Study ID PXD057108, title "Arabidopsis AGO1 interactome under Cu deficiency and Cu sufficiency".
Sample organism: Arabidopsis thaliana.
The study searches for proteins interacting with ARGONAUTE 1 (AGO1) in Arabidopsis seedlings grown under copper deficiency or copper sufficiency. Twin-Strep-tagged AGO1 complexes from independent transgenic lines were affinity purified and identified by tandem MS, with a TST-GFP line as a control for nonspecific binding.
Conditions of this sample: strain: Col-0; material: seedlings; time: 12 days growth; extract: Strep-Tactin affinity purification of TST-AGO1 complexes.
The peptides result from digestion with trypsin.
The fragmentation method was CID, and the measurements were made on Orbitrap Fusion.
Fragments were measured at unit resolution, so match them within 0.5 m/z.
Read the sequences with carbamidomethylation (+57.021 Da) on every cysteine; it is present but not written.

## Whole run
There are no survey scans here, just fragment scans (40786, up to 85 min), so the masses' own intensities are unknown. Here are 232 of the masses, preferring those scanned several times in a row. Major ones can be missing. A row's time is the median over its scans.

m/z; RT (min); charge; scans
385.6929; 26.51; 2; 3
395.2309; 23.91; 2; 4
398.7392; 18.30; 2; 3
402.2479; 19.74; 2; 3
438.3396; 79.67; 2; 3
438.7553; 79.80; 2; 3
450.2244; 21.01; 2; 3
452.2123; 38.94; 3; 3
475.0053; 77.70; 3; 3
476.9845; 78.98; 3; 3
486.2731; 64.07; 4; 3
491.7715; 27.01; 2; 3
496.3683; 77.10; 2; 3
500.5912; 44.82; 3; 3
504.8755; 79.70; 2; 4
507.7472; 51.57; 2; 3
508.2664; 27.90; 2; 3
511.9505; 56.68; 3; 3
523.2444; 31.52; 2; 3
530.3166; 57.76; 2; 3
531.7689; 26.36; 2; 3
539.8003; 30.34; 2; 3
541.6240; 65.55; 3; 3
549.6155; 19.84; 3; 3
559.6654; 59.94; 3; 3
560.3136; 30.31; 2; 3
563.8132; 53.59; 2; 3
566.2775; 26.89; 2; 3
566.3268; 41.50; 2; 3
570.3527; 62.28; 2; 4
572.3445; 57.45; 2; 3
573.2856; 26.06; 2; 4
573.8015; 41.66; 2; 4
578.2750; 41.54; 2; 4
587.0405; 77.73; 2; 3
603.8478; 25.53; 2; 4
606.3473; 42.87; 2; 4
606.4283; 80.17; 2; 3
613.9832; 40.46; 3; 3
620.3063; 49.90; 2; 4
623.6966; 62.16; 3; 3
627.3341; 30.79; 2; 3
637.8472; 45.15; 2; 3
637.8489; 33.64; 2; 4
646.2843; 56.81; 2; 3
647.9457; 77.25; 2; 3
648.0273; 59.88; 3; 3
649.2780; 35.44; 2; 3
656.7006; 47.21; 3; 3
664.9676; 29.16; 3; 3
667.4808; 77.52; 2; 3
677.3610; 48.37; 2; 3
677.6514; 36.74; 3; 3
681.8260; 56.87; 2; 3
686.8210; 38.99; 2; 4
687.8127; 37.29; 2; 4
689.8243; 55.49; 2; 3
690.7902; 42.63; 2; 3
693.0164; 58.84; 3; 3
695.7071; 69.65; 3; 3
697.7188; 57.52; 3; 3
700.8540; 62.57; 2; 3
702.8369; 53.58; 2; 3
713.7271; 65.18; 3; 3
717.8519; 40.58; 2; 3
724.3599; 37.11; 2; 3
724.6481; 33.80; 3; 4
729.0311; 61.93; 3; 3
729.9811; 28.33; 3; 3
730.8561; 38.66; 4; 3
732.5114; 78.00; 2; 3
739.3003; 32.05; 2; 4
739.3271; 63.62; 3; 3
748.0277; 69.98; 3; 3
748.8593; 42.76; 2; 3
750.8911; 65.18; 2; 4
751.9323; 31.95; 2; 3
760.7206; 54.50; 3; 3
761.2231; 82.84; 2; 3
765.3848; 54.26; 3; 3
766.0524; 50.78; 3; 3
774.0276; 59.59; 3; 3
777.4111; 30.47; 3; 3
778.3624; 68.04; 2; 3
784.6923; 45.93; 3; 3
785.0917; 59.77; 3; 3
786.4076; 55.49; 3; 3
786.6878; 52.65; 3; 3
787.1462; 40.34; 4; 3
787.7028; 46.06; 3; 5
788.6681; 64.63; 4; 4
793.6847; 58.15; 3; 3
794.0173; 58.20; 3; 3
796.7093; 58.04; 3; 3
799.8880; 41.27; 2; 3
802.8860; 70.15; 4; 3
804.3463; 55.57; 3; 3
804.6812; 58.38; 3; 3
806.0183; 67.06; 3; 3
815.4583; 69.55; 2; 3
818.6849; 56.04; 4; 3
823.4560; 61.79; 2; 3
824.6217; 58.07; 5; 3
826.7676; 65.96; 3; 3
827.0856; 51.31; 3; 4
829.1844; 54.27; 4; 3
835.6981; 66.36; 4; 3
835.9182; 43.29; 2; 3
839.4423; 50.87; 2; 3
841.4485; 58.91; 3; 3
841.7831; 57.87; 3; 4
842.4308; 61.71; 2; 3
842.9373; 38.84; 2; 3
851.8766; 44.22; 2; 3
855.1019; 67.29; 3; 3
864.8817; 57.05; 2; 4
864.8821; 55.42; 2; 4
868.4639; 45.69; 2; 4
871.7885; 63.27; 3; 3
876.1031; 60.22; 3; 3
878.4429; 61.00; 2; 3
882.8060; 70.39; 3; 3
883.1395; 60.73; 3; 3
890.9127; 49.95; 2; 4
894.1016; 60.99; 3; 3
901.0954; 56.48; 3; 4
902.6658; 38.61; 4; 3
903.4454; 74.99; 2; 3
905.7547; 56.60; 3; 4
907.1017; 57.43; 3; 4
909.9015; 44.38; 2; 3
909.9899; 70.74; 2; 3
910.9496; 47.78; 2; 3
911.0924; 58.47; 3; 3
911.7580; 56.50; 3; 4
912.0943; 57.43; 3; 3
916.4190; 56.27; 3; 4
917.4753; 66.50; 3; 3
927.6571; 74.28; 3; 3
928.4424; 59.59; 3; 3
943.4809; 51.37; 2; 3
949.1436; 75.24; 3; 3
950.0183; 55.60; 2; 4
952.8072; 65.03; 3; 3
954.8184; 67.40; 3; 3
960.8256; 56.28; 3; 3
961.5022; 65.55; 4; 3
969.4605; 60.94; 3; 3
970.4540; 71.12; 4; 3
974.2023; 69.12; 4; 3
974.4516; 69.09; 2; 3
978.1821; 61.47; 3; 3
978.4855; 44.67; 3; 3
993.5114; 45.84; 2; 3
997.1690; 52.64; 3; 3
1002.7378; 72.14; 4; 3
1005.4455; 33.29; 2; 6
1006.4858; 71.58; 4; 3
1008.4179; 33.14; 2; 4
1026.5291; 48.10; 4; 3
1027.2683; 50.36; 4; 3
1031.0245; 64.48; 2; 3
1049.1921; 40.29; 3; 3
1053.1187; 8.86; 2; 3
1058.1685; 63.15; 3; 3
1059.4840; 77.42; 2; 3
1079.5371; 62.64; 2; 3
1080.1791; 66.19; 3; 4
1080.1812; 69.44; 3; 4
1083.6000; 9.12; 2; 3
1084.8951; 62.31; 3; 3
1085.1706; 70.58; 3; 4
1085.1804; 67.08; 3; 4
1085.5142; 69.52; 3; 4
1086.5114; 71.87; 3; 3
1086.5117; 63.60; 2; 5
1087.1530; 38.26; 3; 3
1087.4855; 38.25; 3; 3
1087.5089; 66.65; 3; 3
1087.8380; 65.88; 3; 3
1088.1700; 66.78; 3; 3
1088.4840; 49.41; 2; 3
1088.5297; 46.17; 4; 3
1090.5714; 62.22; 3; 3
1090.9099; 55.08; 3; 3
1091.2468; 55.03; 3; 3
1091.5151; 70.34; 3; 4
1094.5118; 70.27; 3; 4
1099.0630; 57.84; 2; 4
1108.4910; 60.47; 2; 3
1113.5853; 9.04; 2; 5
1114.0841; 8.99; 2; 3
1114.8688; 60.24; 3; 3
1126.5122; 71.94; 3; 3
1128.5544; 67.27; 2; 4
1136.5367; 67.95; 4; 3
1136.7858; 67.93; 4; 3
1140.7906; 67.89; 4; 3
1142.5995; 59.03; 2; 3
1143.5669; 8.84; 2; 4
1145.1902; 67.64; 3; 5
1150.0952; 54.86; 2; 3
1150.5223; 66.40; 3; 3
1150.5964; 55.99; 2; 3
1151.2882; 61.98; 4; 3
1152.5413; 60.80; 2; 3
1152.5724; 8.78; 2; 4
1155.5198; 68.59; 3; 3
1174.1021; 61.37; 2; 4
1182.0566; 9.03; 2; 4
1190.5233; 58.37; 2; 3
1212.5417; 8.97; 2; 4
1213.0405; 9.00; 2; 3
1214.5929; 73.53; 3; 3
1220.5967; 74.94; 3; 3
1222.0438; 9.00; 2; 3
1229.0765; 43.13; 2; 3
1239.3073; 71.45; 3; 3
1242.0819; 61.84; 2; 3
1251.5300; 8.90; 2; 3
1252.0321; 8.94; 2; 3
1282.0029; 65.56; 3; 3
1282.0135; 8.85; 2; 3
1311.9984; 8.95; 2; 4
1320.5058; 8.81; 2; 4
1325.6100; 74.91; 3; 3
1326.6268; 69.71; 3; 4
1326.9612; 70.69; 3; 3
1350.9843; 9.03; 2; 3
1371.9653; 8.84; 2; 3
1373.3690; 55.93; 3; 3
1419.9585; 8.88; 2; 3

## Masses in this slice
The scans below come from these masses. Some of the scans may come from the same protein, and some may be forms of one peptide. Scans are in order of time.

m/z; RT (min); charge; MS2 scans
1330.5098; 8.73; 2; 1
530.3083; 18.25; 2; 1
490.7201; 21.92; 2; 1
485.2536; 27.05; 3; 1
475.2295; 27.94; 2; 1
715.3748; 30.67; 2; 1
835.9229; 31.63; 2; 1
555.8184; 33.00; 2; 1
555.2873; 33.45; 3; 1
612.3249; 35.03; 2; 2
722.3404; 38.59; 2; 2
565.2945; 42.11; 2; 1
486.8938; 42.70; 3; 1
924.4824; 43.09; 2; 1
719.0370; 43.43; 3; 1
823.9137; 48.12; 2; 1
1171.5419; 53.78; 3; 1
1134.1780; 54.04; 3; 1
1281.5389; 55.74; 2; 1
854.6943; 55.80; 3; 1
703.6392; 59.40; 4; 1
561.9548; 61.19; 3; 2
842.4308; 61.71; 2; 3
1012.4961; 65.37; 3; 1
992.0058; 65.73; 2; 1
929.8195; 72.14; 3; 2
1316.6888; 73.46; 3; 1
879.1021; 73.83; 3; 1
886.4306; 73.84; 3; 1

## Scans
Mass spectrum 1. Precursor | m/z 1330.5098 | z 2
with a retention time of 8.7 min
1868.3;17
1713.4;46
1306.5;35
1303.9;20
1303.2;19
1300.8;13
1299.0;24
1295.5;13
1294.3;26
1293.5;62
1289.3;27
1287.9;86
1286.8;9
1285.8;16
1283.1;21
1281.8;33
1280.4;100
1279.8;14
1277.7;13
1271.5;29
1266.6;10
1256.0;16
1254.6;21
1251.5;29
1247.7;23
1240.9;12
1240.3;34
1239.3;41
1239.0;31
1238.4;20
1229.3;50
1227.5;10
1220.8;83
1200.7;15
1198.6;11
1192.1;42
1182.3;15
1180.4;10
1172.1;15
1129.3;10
Assigned peaks: nothing assigned
Call: no reliable match

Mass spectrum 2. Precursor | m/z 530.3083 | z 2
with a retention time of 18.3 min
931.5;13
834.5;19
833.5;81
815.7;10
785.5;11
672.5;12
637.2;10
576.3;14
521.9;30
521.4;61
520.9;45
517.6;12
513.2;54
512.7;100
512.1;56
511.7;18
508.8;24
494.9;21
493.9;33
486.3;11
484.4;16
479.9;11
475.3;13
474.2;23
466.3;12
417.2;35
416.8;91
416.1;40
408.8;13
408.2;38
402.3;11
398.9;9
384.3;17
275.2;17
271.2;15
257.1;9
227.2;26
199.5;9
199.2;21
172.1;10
Assigned peaks: 275.2 y2 +KK, 475.3 y4 +AE, 576.3 y5 +T, 833.5 y7 +EQ, 227.2 b2 +LI, 484.4 b4 +EQ, 785.5 b7 +TAE, 257.1 y2-H2O, 466.3 b4-H2O, 199.2 a2, 521.4 precursor-H2O^2, 834.5 y7 isotope
Call: LIEQTAEKK - very strong

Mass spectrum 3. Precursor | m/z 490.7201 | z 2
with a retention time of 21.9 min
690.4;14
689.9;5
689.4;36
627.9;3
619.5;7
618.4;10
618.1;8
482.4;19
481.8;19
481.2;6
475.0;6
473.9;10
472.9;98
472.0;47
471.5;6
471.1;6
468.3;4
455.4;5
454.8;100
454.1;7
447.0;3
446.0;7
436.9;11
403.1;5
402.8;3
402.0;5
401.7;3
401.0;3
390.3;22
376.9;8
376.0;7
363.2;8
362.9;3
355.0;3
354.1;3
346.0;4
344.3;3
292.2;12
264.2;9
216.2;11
Assigned peaks: 390.3 y3 +SQR, 618.4 y5 +EV, 689.4 y6 +A, 292.2 b2 +CM, 363.2 b3 +A, 264.2 a2, 481.8 precursor-H2O^2
Call: CMAEVSQR - strong

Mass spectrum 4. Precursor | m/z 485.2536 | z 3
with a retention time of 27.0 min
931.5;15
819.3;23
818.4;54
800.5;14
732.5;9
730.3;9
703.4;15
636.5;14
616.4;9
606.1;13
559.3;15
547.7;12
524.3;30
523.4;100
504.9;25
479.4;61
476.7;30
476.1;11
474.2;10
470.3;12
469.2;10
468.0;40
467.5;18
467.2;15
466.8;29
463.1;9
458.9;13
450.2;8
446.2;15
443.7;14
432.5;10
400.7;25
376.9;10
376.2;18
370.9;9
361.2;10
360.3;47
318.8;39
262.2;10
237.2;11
Assigned peaks: 360.3 y3 +GKR, 523.4 y4 +Y, 262.2 y4^2, 636.5 y5 +L, 318.8 y5^2, 376.2 y6^2 +D, 504.9 y9^2 +LGS, 606.1 y11^2 +SD, 446.2 b4, 559.3 b5 +L, 616.4 b6 +G, 703.4 b7 +S, 818.4 b8 +D, 931.5 b9 +L, 547.7 b10^2 +Y, 400.7 b8-H2O^2, 479.4 precursor-H2O^3, 361.2 y3 isotope, 524.3 y4 isotope, 819.3 b8 isotope
Call: SRSDLGSDLYGKR - very strong

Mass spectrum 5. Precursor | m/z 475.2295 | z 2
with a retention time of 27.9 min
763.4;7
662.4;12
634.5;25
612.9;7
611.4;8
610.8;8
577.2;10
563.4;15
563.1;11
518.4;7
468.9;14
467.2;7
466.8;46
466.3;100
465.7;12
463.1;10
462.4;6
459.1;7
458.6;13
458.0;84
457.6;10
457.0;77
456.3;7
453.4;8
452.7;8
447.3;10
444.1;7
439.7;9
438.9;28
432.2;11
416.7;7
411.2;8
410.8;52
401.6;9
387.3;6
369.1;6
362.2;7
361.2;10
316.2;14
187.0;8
Assigned peaks: 361.2 y3 +TLK, 462.4 y4 +T, 577.2 y5 +D, 634.5 y6 +G, 763.4 y7 +E, 410.8 y8^2 +G, 187.0 b2 +(ac)-SG, 316.2 b3 +E, 466.3 precursor-H2O^2
Call: (ac)-SGEGDTTLK - very strong

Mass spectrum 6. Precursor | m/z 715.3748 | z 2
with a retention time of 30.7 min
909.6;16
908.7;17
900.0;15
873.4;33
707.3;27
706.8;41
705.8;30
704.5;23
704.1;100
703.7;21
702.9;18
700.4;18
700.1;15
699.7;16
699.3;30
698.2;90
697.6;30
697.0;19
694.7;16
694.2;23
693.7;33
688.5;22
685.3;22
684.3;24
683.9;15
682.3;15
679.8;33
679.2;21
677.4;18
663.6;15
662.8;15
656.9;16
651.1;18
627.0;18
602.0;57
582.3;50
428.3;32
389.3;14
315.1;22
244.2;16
Assigned peaks: 244.2 y2 +PK, 389.3 b4, 682.3 y6-NH3, 706.8 precursor-H2O^2
Call: SGMLVQDPTKEPK - moderate

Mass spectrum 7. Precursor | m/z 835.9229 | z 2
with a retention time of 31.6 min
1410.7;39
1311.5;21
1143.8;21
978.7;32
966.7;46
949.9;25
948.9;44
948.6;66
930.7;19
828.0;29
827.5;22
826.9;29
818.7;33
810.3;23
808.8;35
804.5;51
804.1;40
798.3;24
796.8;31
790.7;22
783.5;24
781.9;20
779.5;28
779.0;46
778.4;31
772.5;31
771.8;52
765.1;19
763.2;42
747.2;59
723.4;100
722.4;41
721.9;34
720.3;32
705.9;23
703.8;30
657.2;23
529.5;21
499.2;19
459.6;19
Assigned peaks: 948.6 y8, 722.4 y13^2, 529.5 b5, 723.4 b7 +GH, 1311.5 b12, 1410.7 b13 +V, 705.9 b13^2, 826.9 precursor-H2O^2
Call: VKDADGHPCFALVNK - strong

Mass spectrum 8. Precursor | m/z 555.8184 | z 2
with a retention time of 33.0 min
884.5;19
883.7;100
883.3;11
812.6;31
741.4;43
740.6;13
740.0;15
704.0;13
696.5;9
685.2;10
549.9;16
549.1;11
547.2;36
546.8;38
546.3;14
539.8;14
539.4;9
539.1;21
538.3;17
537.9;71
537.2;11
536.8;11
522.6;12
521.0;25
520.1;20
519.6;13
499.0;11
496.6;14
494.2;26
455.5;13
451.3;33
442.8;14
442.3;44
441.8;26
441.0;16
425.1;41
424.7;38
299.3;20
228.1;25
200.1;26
Assigned peaks: 741.4 y7, 812.6 y8 +A, 883.7 y9 +A, 442.3 y9^2, 499.0 y10^2 +I, 228.1 b2 +NI, 299.3 b3 +A, 696.5 b8-H2O, 200.1 a2, 538.3 b6-H2O or y5-NH3, 546.8 precursor-H2O^2, 884.5 y9 isotope
Call: NIAASVSAHLK - strong

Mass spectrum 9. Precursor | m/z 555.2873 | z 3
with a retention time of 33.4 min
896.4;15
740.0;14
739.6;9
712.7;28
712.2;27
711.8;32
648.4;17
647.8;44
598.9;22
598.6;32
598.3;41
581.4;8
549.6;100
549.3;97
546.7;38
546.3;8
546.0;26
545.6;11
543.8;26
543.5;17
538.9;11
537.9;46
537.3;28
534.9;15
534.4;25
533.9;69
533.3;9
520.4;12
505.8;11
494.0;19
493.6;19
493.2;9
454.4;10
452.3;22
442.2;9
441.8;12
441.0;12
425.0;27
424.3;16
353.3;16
Assigned peaks: 533.3 y5, 533.9 y10^2, 598.6 y11^2 +E, 647.8 y12^2 +V, 711.8 y14^2 +GA, 353.3 b4-NH3, 452.3 b5-NH3, 549.6 precursor-H2O^3
Call: QLGAVEGPLEHPSSSR - strong

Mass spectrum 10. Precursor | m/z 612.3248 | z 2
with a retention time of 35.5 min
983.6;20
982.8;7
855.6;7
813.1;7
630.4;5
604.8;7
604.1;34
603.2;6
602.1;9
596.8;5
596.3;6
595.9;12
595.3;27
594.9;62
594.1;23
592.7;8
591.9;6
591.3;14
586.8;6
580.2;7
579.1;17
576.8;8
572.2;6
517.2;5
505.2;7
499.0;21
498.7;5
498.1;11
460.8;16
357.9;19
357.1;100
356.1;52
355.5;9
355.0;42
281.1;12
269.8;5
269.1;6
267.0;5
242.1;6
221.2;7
Assigned peaks: 594.1 y6, 242.1 b2 +IQ, 517.2 b4 +QF, 630.4 b5 +L
Call: IQQFLTSSSGR - strong

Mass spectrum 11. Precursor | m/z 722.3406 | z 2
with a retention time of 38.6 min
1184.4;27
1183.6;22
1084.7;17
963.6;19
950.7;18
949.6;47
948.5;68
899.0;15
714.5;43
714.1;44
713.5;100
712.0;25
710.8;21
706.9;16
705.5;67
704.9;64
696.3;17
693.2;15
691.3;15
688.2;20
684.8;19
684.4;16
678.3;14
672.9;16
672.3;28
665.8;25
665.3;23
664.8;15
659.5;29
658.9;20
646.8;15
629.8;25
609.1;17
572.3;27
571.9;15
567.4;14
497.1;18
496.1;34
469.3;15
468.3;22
Relative to scan 7, this peptide measures about 227.16 Da lighter. Shared peaks include scan 7's y8. Moved by the same mass: that scan's b7 to 496.1 (b5 here), b13 to 1183.6 (b11 here).
Assigned peaks: 691.3 y6, 948.5 y8 +PC, 571.9 y10^2 +GH, 664.8 y12^2 +AD, 496.1 b5, 1183.6 b11, 713.5 precursor-H2O^2, 949.6 y8 isotope
Call: DADGHPCFALVNK - very strong

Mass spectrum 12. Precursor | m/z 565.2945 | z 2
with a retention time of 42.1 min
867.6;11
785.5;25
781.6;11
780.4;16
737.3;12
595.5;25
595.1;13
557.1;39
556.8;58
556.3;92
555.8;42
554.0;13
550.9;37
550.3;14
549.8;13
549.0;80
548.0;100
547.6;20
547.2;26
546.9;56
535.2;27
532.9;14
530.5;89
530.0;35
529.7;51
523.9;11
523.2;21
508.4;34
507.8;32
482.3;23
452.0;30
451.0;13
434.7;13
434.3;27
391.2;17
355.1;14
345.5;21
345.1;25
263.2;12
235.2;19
Assigned peaks: 345.1 y3 +GLR, 482.3 y4 +H, 595.5 y5 +L, 780.4 y7 +NA, 867.6 y8 +S, 434.3 y8^2, 507.8 y9^2 +F, 263.2 b2 +DF, 535.2 b5 +SNA, 785.5 b7 +LH, 235.2 a2, 556.3 precursor-H2O^2
Call: DFSNALHGLR - very strong

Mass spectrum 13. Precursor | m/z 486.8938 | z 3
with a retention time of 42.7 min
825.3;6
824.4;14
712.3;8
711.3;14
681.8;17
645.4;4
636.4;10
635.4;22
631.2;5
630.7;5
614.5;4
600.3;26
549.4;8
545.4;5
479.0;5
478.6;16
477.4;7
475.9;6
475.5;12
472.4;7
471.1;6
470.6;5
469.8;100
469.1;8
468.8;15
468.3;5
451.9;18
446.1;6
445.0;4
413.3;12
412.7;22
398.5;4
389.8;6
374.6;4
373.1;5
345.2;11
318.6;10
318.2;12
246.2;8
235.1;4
Assigned peaks: 246.2 y2 +AR, 635.4 y5 +FNQ, 318.2 y5^2, 711.3 b6, 824.4 b7 +I, 412.7 b7^2, 235.1 b2-H2O, 636.4 y5 isotope, 712.3 b6 isotope, 825.3 b7 isotope
Call: HDDVDEIFNQAR - strong

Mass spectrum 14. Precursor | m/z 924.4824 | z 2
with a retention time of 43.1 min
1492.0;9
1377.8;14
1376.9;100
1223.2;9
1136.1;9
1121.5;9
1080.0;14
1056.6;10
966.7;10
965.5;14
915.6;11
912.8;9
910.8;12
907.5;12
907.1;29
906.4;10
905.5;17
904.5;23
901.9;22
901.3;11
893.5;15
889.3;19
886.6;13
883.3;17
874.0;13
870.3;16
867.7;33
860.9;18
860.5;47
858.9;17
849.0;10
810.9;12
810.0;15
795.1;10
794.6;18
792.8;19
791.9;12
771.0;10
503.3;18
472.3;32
Assigned peaks: 503.3 y4, 965.5 y8, 1376.9 y12, 472.3 b4, 883.3 b8, 860.5 y15^2 or y7-H2O, 915.6 precursor-H2O^2, 966.7 y8 isotope, 1377.8 y12 isotope
Call: KLDDPENASFLDSIRK - strong

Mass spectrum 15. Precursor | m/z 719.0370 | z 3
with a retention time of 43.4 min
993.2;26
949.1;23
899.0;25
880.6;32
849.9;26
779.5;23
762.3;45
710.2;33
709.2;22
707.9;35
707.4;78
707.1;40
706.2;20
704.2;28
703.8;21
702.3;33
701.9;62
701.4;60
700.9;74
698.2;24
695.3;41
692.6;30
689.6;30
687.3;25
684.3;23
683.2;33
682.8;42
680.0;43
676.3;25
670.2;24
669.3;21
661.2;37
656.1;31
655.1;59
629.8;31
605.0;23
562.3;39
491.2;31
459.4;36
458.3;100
Assigned peaks: 491.2 y4, 562.3 y5 +A, 762.3 y7 +SL, 949.1 y18^2, 698.2 b8-H2O
Call: VASNGDTANKIGTYSLALCAK at M+1 - weak

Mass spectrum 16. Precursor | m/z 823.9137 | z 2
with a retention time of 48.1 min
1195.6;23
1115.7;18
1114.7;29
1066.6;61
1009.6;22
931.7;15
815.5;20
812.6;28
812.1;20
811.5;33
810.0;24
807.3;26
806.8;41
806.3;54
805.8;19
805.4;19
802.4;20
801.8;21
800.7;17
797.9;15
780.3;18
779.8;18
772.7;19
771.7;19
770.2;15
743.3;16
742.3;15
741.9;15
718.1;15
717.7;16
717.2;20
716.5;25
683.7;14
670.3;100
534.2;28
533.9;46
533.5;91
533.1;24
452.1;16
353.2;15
Assigned peaks: 533.5 y5, 670.3 y6 +H, 1009.6 y9 +PLE, 1066.6 y10 +G, 533.9 y10^2, 1195.6 y11 +E, 683.7 y13^2 +AV, 353.2 b4, 452.1 b5 +V, 1114.7 b11, 1115.7 b11 isotope
Call: (pyro)-QLGAVEGPLEHPSSSR - strong

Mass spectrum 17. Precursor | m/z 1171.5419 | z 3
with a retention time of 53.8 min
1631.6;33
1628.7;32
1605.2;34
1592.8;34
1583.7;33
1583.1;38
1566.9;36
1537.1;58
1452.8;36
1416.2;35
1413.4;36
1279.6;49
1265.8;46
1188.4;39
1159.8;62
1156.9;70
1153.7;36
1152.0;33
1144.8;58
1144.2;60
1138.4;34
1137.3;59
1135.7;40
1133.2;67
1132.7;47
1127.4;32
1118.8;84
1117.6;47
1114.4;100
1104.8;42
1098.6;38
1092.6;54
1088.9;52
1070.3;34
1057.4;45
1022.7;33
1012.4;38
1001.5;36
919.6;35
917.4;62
Assigned peaks: nothing assigned
Call: unknown

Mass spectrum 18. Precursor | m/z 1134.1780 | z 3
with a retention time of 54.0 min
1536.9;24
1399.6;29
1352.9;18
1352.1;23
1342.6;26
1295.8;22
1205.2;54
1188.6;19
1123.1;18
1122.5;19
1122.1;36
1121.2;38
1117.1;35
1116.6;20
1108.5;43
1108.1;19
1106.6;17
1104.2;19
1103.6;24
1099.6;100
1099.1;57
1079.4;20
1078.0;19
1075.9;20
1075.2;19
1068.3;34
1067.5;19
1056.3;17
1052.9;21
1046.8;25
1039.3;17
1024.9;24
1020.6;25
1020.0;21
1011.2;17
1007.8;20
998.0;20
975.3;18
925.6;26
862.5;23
Assigned peaks: nothing assigned
Call: no reliable match

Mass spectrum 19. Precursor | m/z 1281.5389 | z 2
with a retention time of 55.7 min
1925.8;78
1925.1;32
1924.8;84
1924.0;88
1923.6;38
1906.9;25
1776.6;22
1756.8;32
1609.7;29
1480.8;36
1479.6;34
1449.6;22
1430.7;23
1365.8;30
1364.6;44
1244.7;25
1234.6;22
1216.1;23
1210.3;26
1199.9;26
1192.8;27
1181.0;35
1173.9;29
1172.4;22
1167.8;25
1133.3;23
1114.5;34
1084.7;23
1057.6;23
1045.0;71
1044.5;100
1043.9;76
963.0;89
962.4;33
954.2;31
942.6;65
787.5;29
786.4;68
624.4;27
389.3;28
Assigned peaks: 389.3 y4, 786.4 y7 +YAY, 942.6 y9 +GV, 1057.6 y10 +D, 1114.5 y11 +G, 1364.6 y13 +SY, 1479.6 y14 +D, 1924.0 y18, 962.4 y18^2, 1043.9 y19^2 +Y, 1181.0 y22^2 +SGE, 954.2 b9, 1776.6 b17, 1906.9 y18-NH3, 787.5 y7 isotope, 1480.8 y14 isotope, 1924.8 y18 isotope
Call: SDSGEYPAFEDSYGDGVYAYQGGK - strong

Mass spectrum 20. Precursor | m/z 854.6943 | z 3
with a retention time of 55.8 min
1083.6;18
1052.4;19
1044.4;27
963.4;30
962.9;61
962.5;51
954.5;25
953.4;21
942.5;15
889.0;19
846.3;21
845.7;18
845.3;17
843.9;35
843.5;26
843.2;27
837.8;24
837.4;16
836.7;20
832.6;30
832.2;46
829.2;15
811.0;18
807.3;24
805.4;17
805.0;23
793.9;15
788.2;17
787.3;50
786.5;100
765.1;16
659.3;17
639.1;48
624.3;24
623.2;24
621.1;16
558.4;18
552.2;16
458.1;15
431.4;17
Same neutral mass as scan 19, in a different charge state and at about the same time. The peaks in common include that scan's b9, y7, y9 and y18^2.
Assigned peaks: 552.2 y5, 623.2 y6 +A, 786.5 y7 +Y, 942.5 y9 +GV, 805.0 y15^2, 962.5 y18^2 +PAF, 1044.4 y19^2 +Y, 807.3 b8, 954.5 b9 +F, 1083.6 b10 +E, 811.0 b15^2, 889.0 b17^2 +GV, 458.1 b5-H2O, 621.1 b6-H2O, 639.1 b6 or y12^2, 787.3 y7 isotope
Call: SDSGEYPAFEDSYGDGVYAYQGGK - strong

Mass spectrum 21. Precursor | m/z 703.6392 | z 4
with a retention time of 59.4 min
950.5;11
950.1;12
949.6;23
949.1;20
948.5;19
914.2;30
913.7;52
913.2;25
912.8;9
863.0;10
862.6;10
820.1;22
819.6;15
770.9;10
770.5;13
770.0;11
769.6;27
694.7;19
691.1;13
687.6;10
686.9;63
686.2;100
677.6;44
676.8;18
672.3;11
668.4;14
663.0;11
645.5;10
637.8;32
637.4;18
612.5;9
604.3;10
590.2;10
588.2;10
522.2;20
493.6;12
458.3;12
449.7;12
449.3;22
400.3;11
Assigned peaks: 769.6 y14^2, 913.2 y17^2 +GMV, 948.5 y18^2 +A, 637.4 b13^2
Call: CALQNAASVAGMVLTTQAIVVDKPKPK at M+1 - weak; else CALQNAASVAGMVLTTQ(deam)AIVVDKPKPK - very weak
Deamidation and a 13C precursor both add about 1 Da.

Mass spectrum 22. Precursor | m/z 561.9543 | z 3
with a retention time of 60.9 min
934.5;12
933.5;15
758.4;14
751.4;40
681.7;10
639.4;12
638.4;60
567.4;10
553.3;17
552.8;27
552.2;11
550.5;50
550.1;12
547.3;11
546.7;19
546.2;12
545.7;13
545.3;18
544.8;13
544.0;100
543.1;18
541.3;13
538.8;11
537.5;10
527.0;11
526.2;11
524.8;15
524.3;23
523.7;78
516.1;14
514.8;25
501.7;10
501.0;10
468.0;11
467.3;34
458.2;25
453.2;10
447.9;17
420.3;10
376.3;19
Assigned peaks: 420.3 y3 +WSK, 567.4 y4 +F, 638.4 y5 +A, 751.4 y6 +L, 376.3 y6^2, 933.5 b8, 467.3 b8^2, 523.7 b9^2 +L, 550.5 b10-H2O^2, 639.4 y5 isotope
Call: CEKLDSSILAFWSK - strong

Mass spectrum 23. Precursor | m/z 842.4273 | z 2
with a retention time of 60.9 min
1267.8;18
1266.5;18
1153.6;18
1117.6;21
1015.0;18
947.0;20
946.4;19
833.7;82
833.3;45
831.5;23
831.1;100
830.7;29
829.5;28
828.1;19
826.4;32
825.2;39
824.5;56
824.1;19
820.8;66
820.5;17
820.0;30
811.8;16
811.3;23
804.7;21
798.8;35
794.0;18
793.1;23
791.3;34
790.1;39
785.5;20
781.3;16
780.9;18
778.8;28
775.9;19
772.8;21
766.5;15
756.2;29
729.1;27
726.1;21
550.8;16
Assigned peaks: 1153.6 y10, 1266.5 y11 +L, 820.5 b7, 1117.6 b10 +ILA, 726.1 b12^2 +FW, 833.7 precursor-H2O^2
Call: CEKLDSSILAFWSK - strong

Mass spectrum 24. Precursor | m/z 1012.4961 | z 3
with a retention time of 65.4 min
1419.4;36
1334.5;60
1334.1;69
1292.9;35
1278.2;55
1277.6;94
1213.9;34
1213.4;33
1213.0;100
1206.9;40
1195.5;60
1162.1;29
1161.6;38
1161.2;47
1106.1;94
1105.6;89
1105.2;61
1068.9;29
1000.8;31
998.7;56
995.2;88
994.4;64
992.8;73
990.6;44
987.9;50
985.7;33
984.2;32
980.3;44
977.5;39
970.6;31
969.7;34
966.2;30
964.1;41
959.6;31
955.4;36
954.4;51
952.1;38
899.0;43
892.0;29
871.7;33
Assigned peaks: 969.7 y16^2, 1105.2 y19^2 +GVD, 1213.0 y21^2 +SQ(deam), 1334.1 y23^2 +LE, 1419.4 y25^2 +GI, 959.6 b18^2, 1277.6 y22^2 or b23^2
Call: VVGILESQ(deam)GVDYETVDVLDDEYNHGLR - very weak; else VVGILESQGVDYETVDVLDDEYN(deam)HGLR - very weak
Same sequence; the site is what is uncertain.

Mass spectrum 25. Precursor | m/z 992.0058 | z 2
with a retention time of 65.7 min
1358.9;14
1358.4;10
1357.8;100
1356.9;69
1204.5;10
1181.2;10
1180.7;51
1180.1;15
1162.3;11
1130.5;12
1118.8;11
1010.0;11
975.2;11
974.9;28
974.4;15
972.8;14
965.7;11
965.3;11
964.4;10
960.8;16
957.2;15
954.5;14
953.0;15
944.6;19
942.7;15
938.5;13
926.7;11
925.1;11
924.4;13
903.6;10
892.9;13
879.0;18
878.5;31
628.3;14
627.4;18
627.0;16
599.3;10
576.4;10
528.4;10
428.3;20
Assigned peaks: 1356.9 y13, 627.4 b5, 938.5 b8 +PVD, 599.3 a5, 528.4 b4 or y5-NH3
Call: FCYGVPVDLTATNISGLR - weak

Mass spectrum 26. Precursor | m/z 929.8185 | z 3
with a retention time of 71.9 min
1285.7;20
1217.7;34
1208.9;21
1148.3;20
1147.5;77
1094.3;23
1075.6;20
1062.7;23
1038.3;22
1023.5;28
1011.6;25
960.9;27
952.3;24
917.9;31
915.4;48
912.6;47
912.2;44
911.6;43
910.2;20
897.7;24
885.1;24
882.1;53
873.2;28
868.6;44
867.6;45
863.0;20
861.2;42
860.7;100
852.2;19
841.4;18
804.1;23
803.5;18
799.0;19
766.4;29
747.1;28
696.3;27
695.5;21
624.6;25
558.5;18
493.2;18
Assigned peaks: 493.2 y4, 624.6 y5 +M, 695.5 y6 +A, 766.4 y7 +A, 867.6 y8 +T, 863.0 y16^2, 861.2 b15^2, 911.6 b16^2 +T, 960.9 b17^2 +V, 1011.6 b18^2 +T, 1285.7 b23^2, 852.2 b15-H2O^2, 952.3 b17-H2O^2, 803.5 b14^2 or y15-H2O^2
Call: IRLQSNSYTTNTLLDTVTAAMFQAK - very strong

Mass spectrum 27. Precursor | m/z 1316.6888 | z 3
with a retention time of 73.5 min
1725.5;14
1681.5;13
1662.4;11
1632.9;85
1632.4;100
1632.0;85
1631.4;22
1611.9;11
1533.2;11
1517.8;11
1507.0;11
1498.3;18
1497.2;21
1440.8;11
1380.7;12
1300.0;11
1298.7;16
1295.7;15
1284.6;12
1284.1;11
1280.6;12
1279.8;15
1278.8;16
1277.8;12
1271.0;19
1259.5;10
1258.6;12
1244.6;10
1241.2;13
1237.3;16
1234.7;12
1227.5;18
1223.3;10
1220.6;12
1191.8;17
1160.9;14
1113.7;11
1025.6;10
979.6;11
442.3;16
Assigned peaks: 442.3 y4, 1191.8 y11, 1278.8 y12 +S, 1611.9 y14 +FW, 1440.8 y25^2, 1497.2 y26^2 +L, 1533.2 y27^2 +A, 1632.0 y29^2 +PT, 1681.5 y30^2 +V, 1279.8 y12 isotope
Call: LLSGESVPTALQQPEPVIHNIIFWSN(deam)GFTVDDGPLR - moderate

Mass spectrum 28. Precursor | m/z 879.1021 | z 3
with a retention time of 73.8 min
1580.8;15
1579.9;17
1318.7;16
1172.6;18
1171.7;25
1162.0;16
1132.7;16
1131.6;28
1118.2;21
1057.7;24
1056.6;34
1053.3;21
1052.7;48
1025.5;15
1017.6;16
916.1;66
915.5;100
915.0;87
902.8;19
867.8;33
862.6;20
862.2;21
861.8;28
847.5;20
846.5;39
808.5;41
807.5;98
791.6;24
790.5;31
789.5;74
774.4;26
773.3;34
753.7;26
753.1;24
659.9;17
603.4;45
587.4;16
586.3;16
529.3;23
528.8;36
Assigned peaks: 603.4 y7, 789.5 y8 +W, 846.5 y9 +G, 1056.6 y11 +PL, 528.8 y11^2, 1171.7 y12 +D, 1318.7 y13 +F, 753.1 y14^2 +W, 915.0 y18^2, 807.5 b8, 1131.6 b12, 1579.9 b15 +WFD, 586.3 y7-NH3 or y12^2, 808.5 b8 isotope, 847.5 y9 isotope, 1057.7 y11 isotope, 1132.7 b12 isotope, 1172.6 y12 isotope, 1580.8 b15 isotope
Call: LTGTDVGYPGGLWFDPLGWGSGSPAK - strong

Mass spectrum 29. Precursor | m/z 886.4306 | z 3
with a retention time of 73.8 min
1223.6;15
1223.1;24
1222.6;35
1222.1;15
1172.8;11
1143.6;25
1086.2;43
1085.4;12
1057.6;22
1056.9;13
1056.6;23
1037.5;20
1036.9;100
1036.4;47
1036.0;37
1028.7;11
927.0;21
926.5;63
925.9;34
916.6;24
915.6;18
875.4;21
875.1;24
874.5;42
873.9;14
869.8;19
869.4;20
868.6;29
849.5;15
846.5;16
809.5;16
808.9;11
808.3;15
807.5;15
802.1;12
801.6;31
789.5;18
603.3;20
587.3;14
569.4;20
Assigned peaks: nothing assigned
Call: unassigned

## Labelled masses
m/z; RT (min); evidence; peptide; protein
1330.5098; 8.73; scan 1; unassigned; -
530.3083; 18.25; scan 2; LIEQTAEKK; FREE1
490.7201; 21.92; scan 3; CMAEVSQR; FREE1
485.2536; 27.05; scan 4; SRSDLGSDLYGKR; FREE1
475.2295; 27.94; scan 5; (ac)-SGEGDTTLK; At2g05830
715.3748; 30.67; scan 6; SGMLVQDPTKEPK (uncertain); PUX3, if the peptide is right
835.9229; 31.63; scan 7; VKDADGHPCFALVNK; EULS3
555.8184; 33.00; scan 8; NIAASVSAHLK; GRXS16
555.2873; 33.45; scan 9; QLGAVEGPLEHPSSSR; PUX3
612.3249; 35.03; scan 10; IQQFLTSSSGR; Endonuclease or glycosyl hydrolase (A0A654FJZ8)
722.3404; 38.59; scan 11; DADGHPCFALVNK; EULS3
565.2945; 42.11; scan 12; DFSNALHGLR; Endonuclease or glycosyl hydrolase (A0A654FJZ8)
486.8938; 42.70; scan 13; HDDVDEIFNQAR; PUX3
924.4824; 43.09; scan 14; KLDDPENASFLDSIRK; PUX3
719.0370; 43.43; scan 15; VASNGDTANKIGTYSLALCAK at M+1 (uncertain); At2g05830, if the peptide is right
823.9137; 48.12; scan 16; (pyro)-QLGAVEGPLEHPSSSR; PUX3
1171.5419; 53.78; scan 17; unassigned; -
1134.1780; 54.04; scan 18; unassigned; -
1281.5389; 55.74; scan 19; SDSGEYPAFEDSYGDGVYAYQGGK; FREE1
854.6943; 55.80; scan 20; SDSGEYPAFEDSYGDGVYAYQGGK; FREE1
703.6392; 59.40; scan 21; CALQNAASVAGMVLTTQAIVVDKPKPK at M+1 (only a guess); CPN60A1, if the peptide is right
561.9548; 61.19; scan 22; CEKLDSSILAFWSK; FREE1
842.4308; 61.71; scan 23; CEKLDSSILAFWSK; FREE1
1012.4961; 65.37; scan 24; VVGILESQ(deam)GVDYETVDVLDDEYNHGLR (only a guess); GRXS16, if the peptide is right
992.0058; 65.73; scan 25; FCYGVPVDLTATNISGLR (uncertain); RPT3, if the peptide is right
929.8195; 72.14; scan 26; IRLQSNSYTTNTLLDTVTAAMFQAK; FREE1
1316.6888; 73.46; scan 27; LLSGESVPTALQQPEPVIHNIIFWSN(deam)GFTVDDGPLR (uncertain); PUX3, if the peptide is right
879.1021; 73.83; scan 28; LTGTDVGYPGGLWFDPLGWGSGSPAK; LHCA2
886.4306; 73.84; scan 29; unassigned; -

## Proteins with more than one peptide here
- Scans 2, 3, 4, 19, 20, 22, 23 and 26: 6 peptides of Protein FREE1 (FREE1, Q9ASS2). These scans cover residues 216-252, 363-376, 386-410, 424-432 and 510-517 of its 601 residues.
- Scans 7 and 11: 2 peptides of Ricin B-like lectin EULS3 (EULS3, Q945P1). These scans cover residues 212-226 of its 317 residues.
- Scans 9, 13, 14 and 16: 3 peptides of Plant UBX domain-containing protein 3 (PUX3, Q9SUG6). These scans cover residues 63-90 and 134-149 of its 302 residues. Scans 6 and 27 may belong here too.
- Scans 10 and 12: 2 peptides of Endonuclease or glycosyl hydrolase (AN1_LOCUS16600, A0A654FJZ8). These scans cover residues 133-142 and 586-596 of its 673 residues.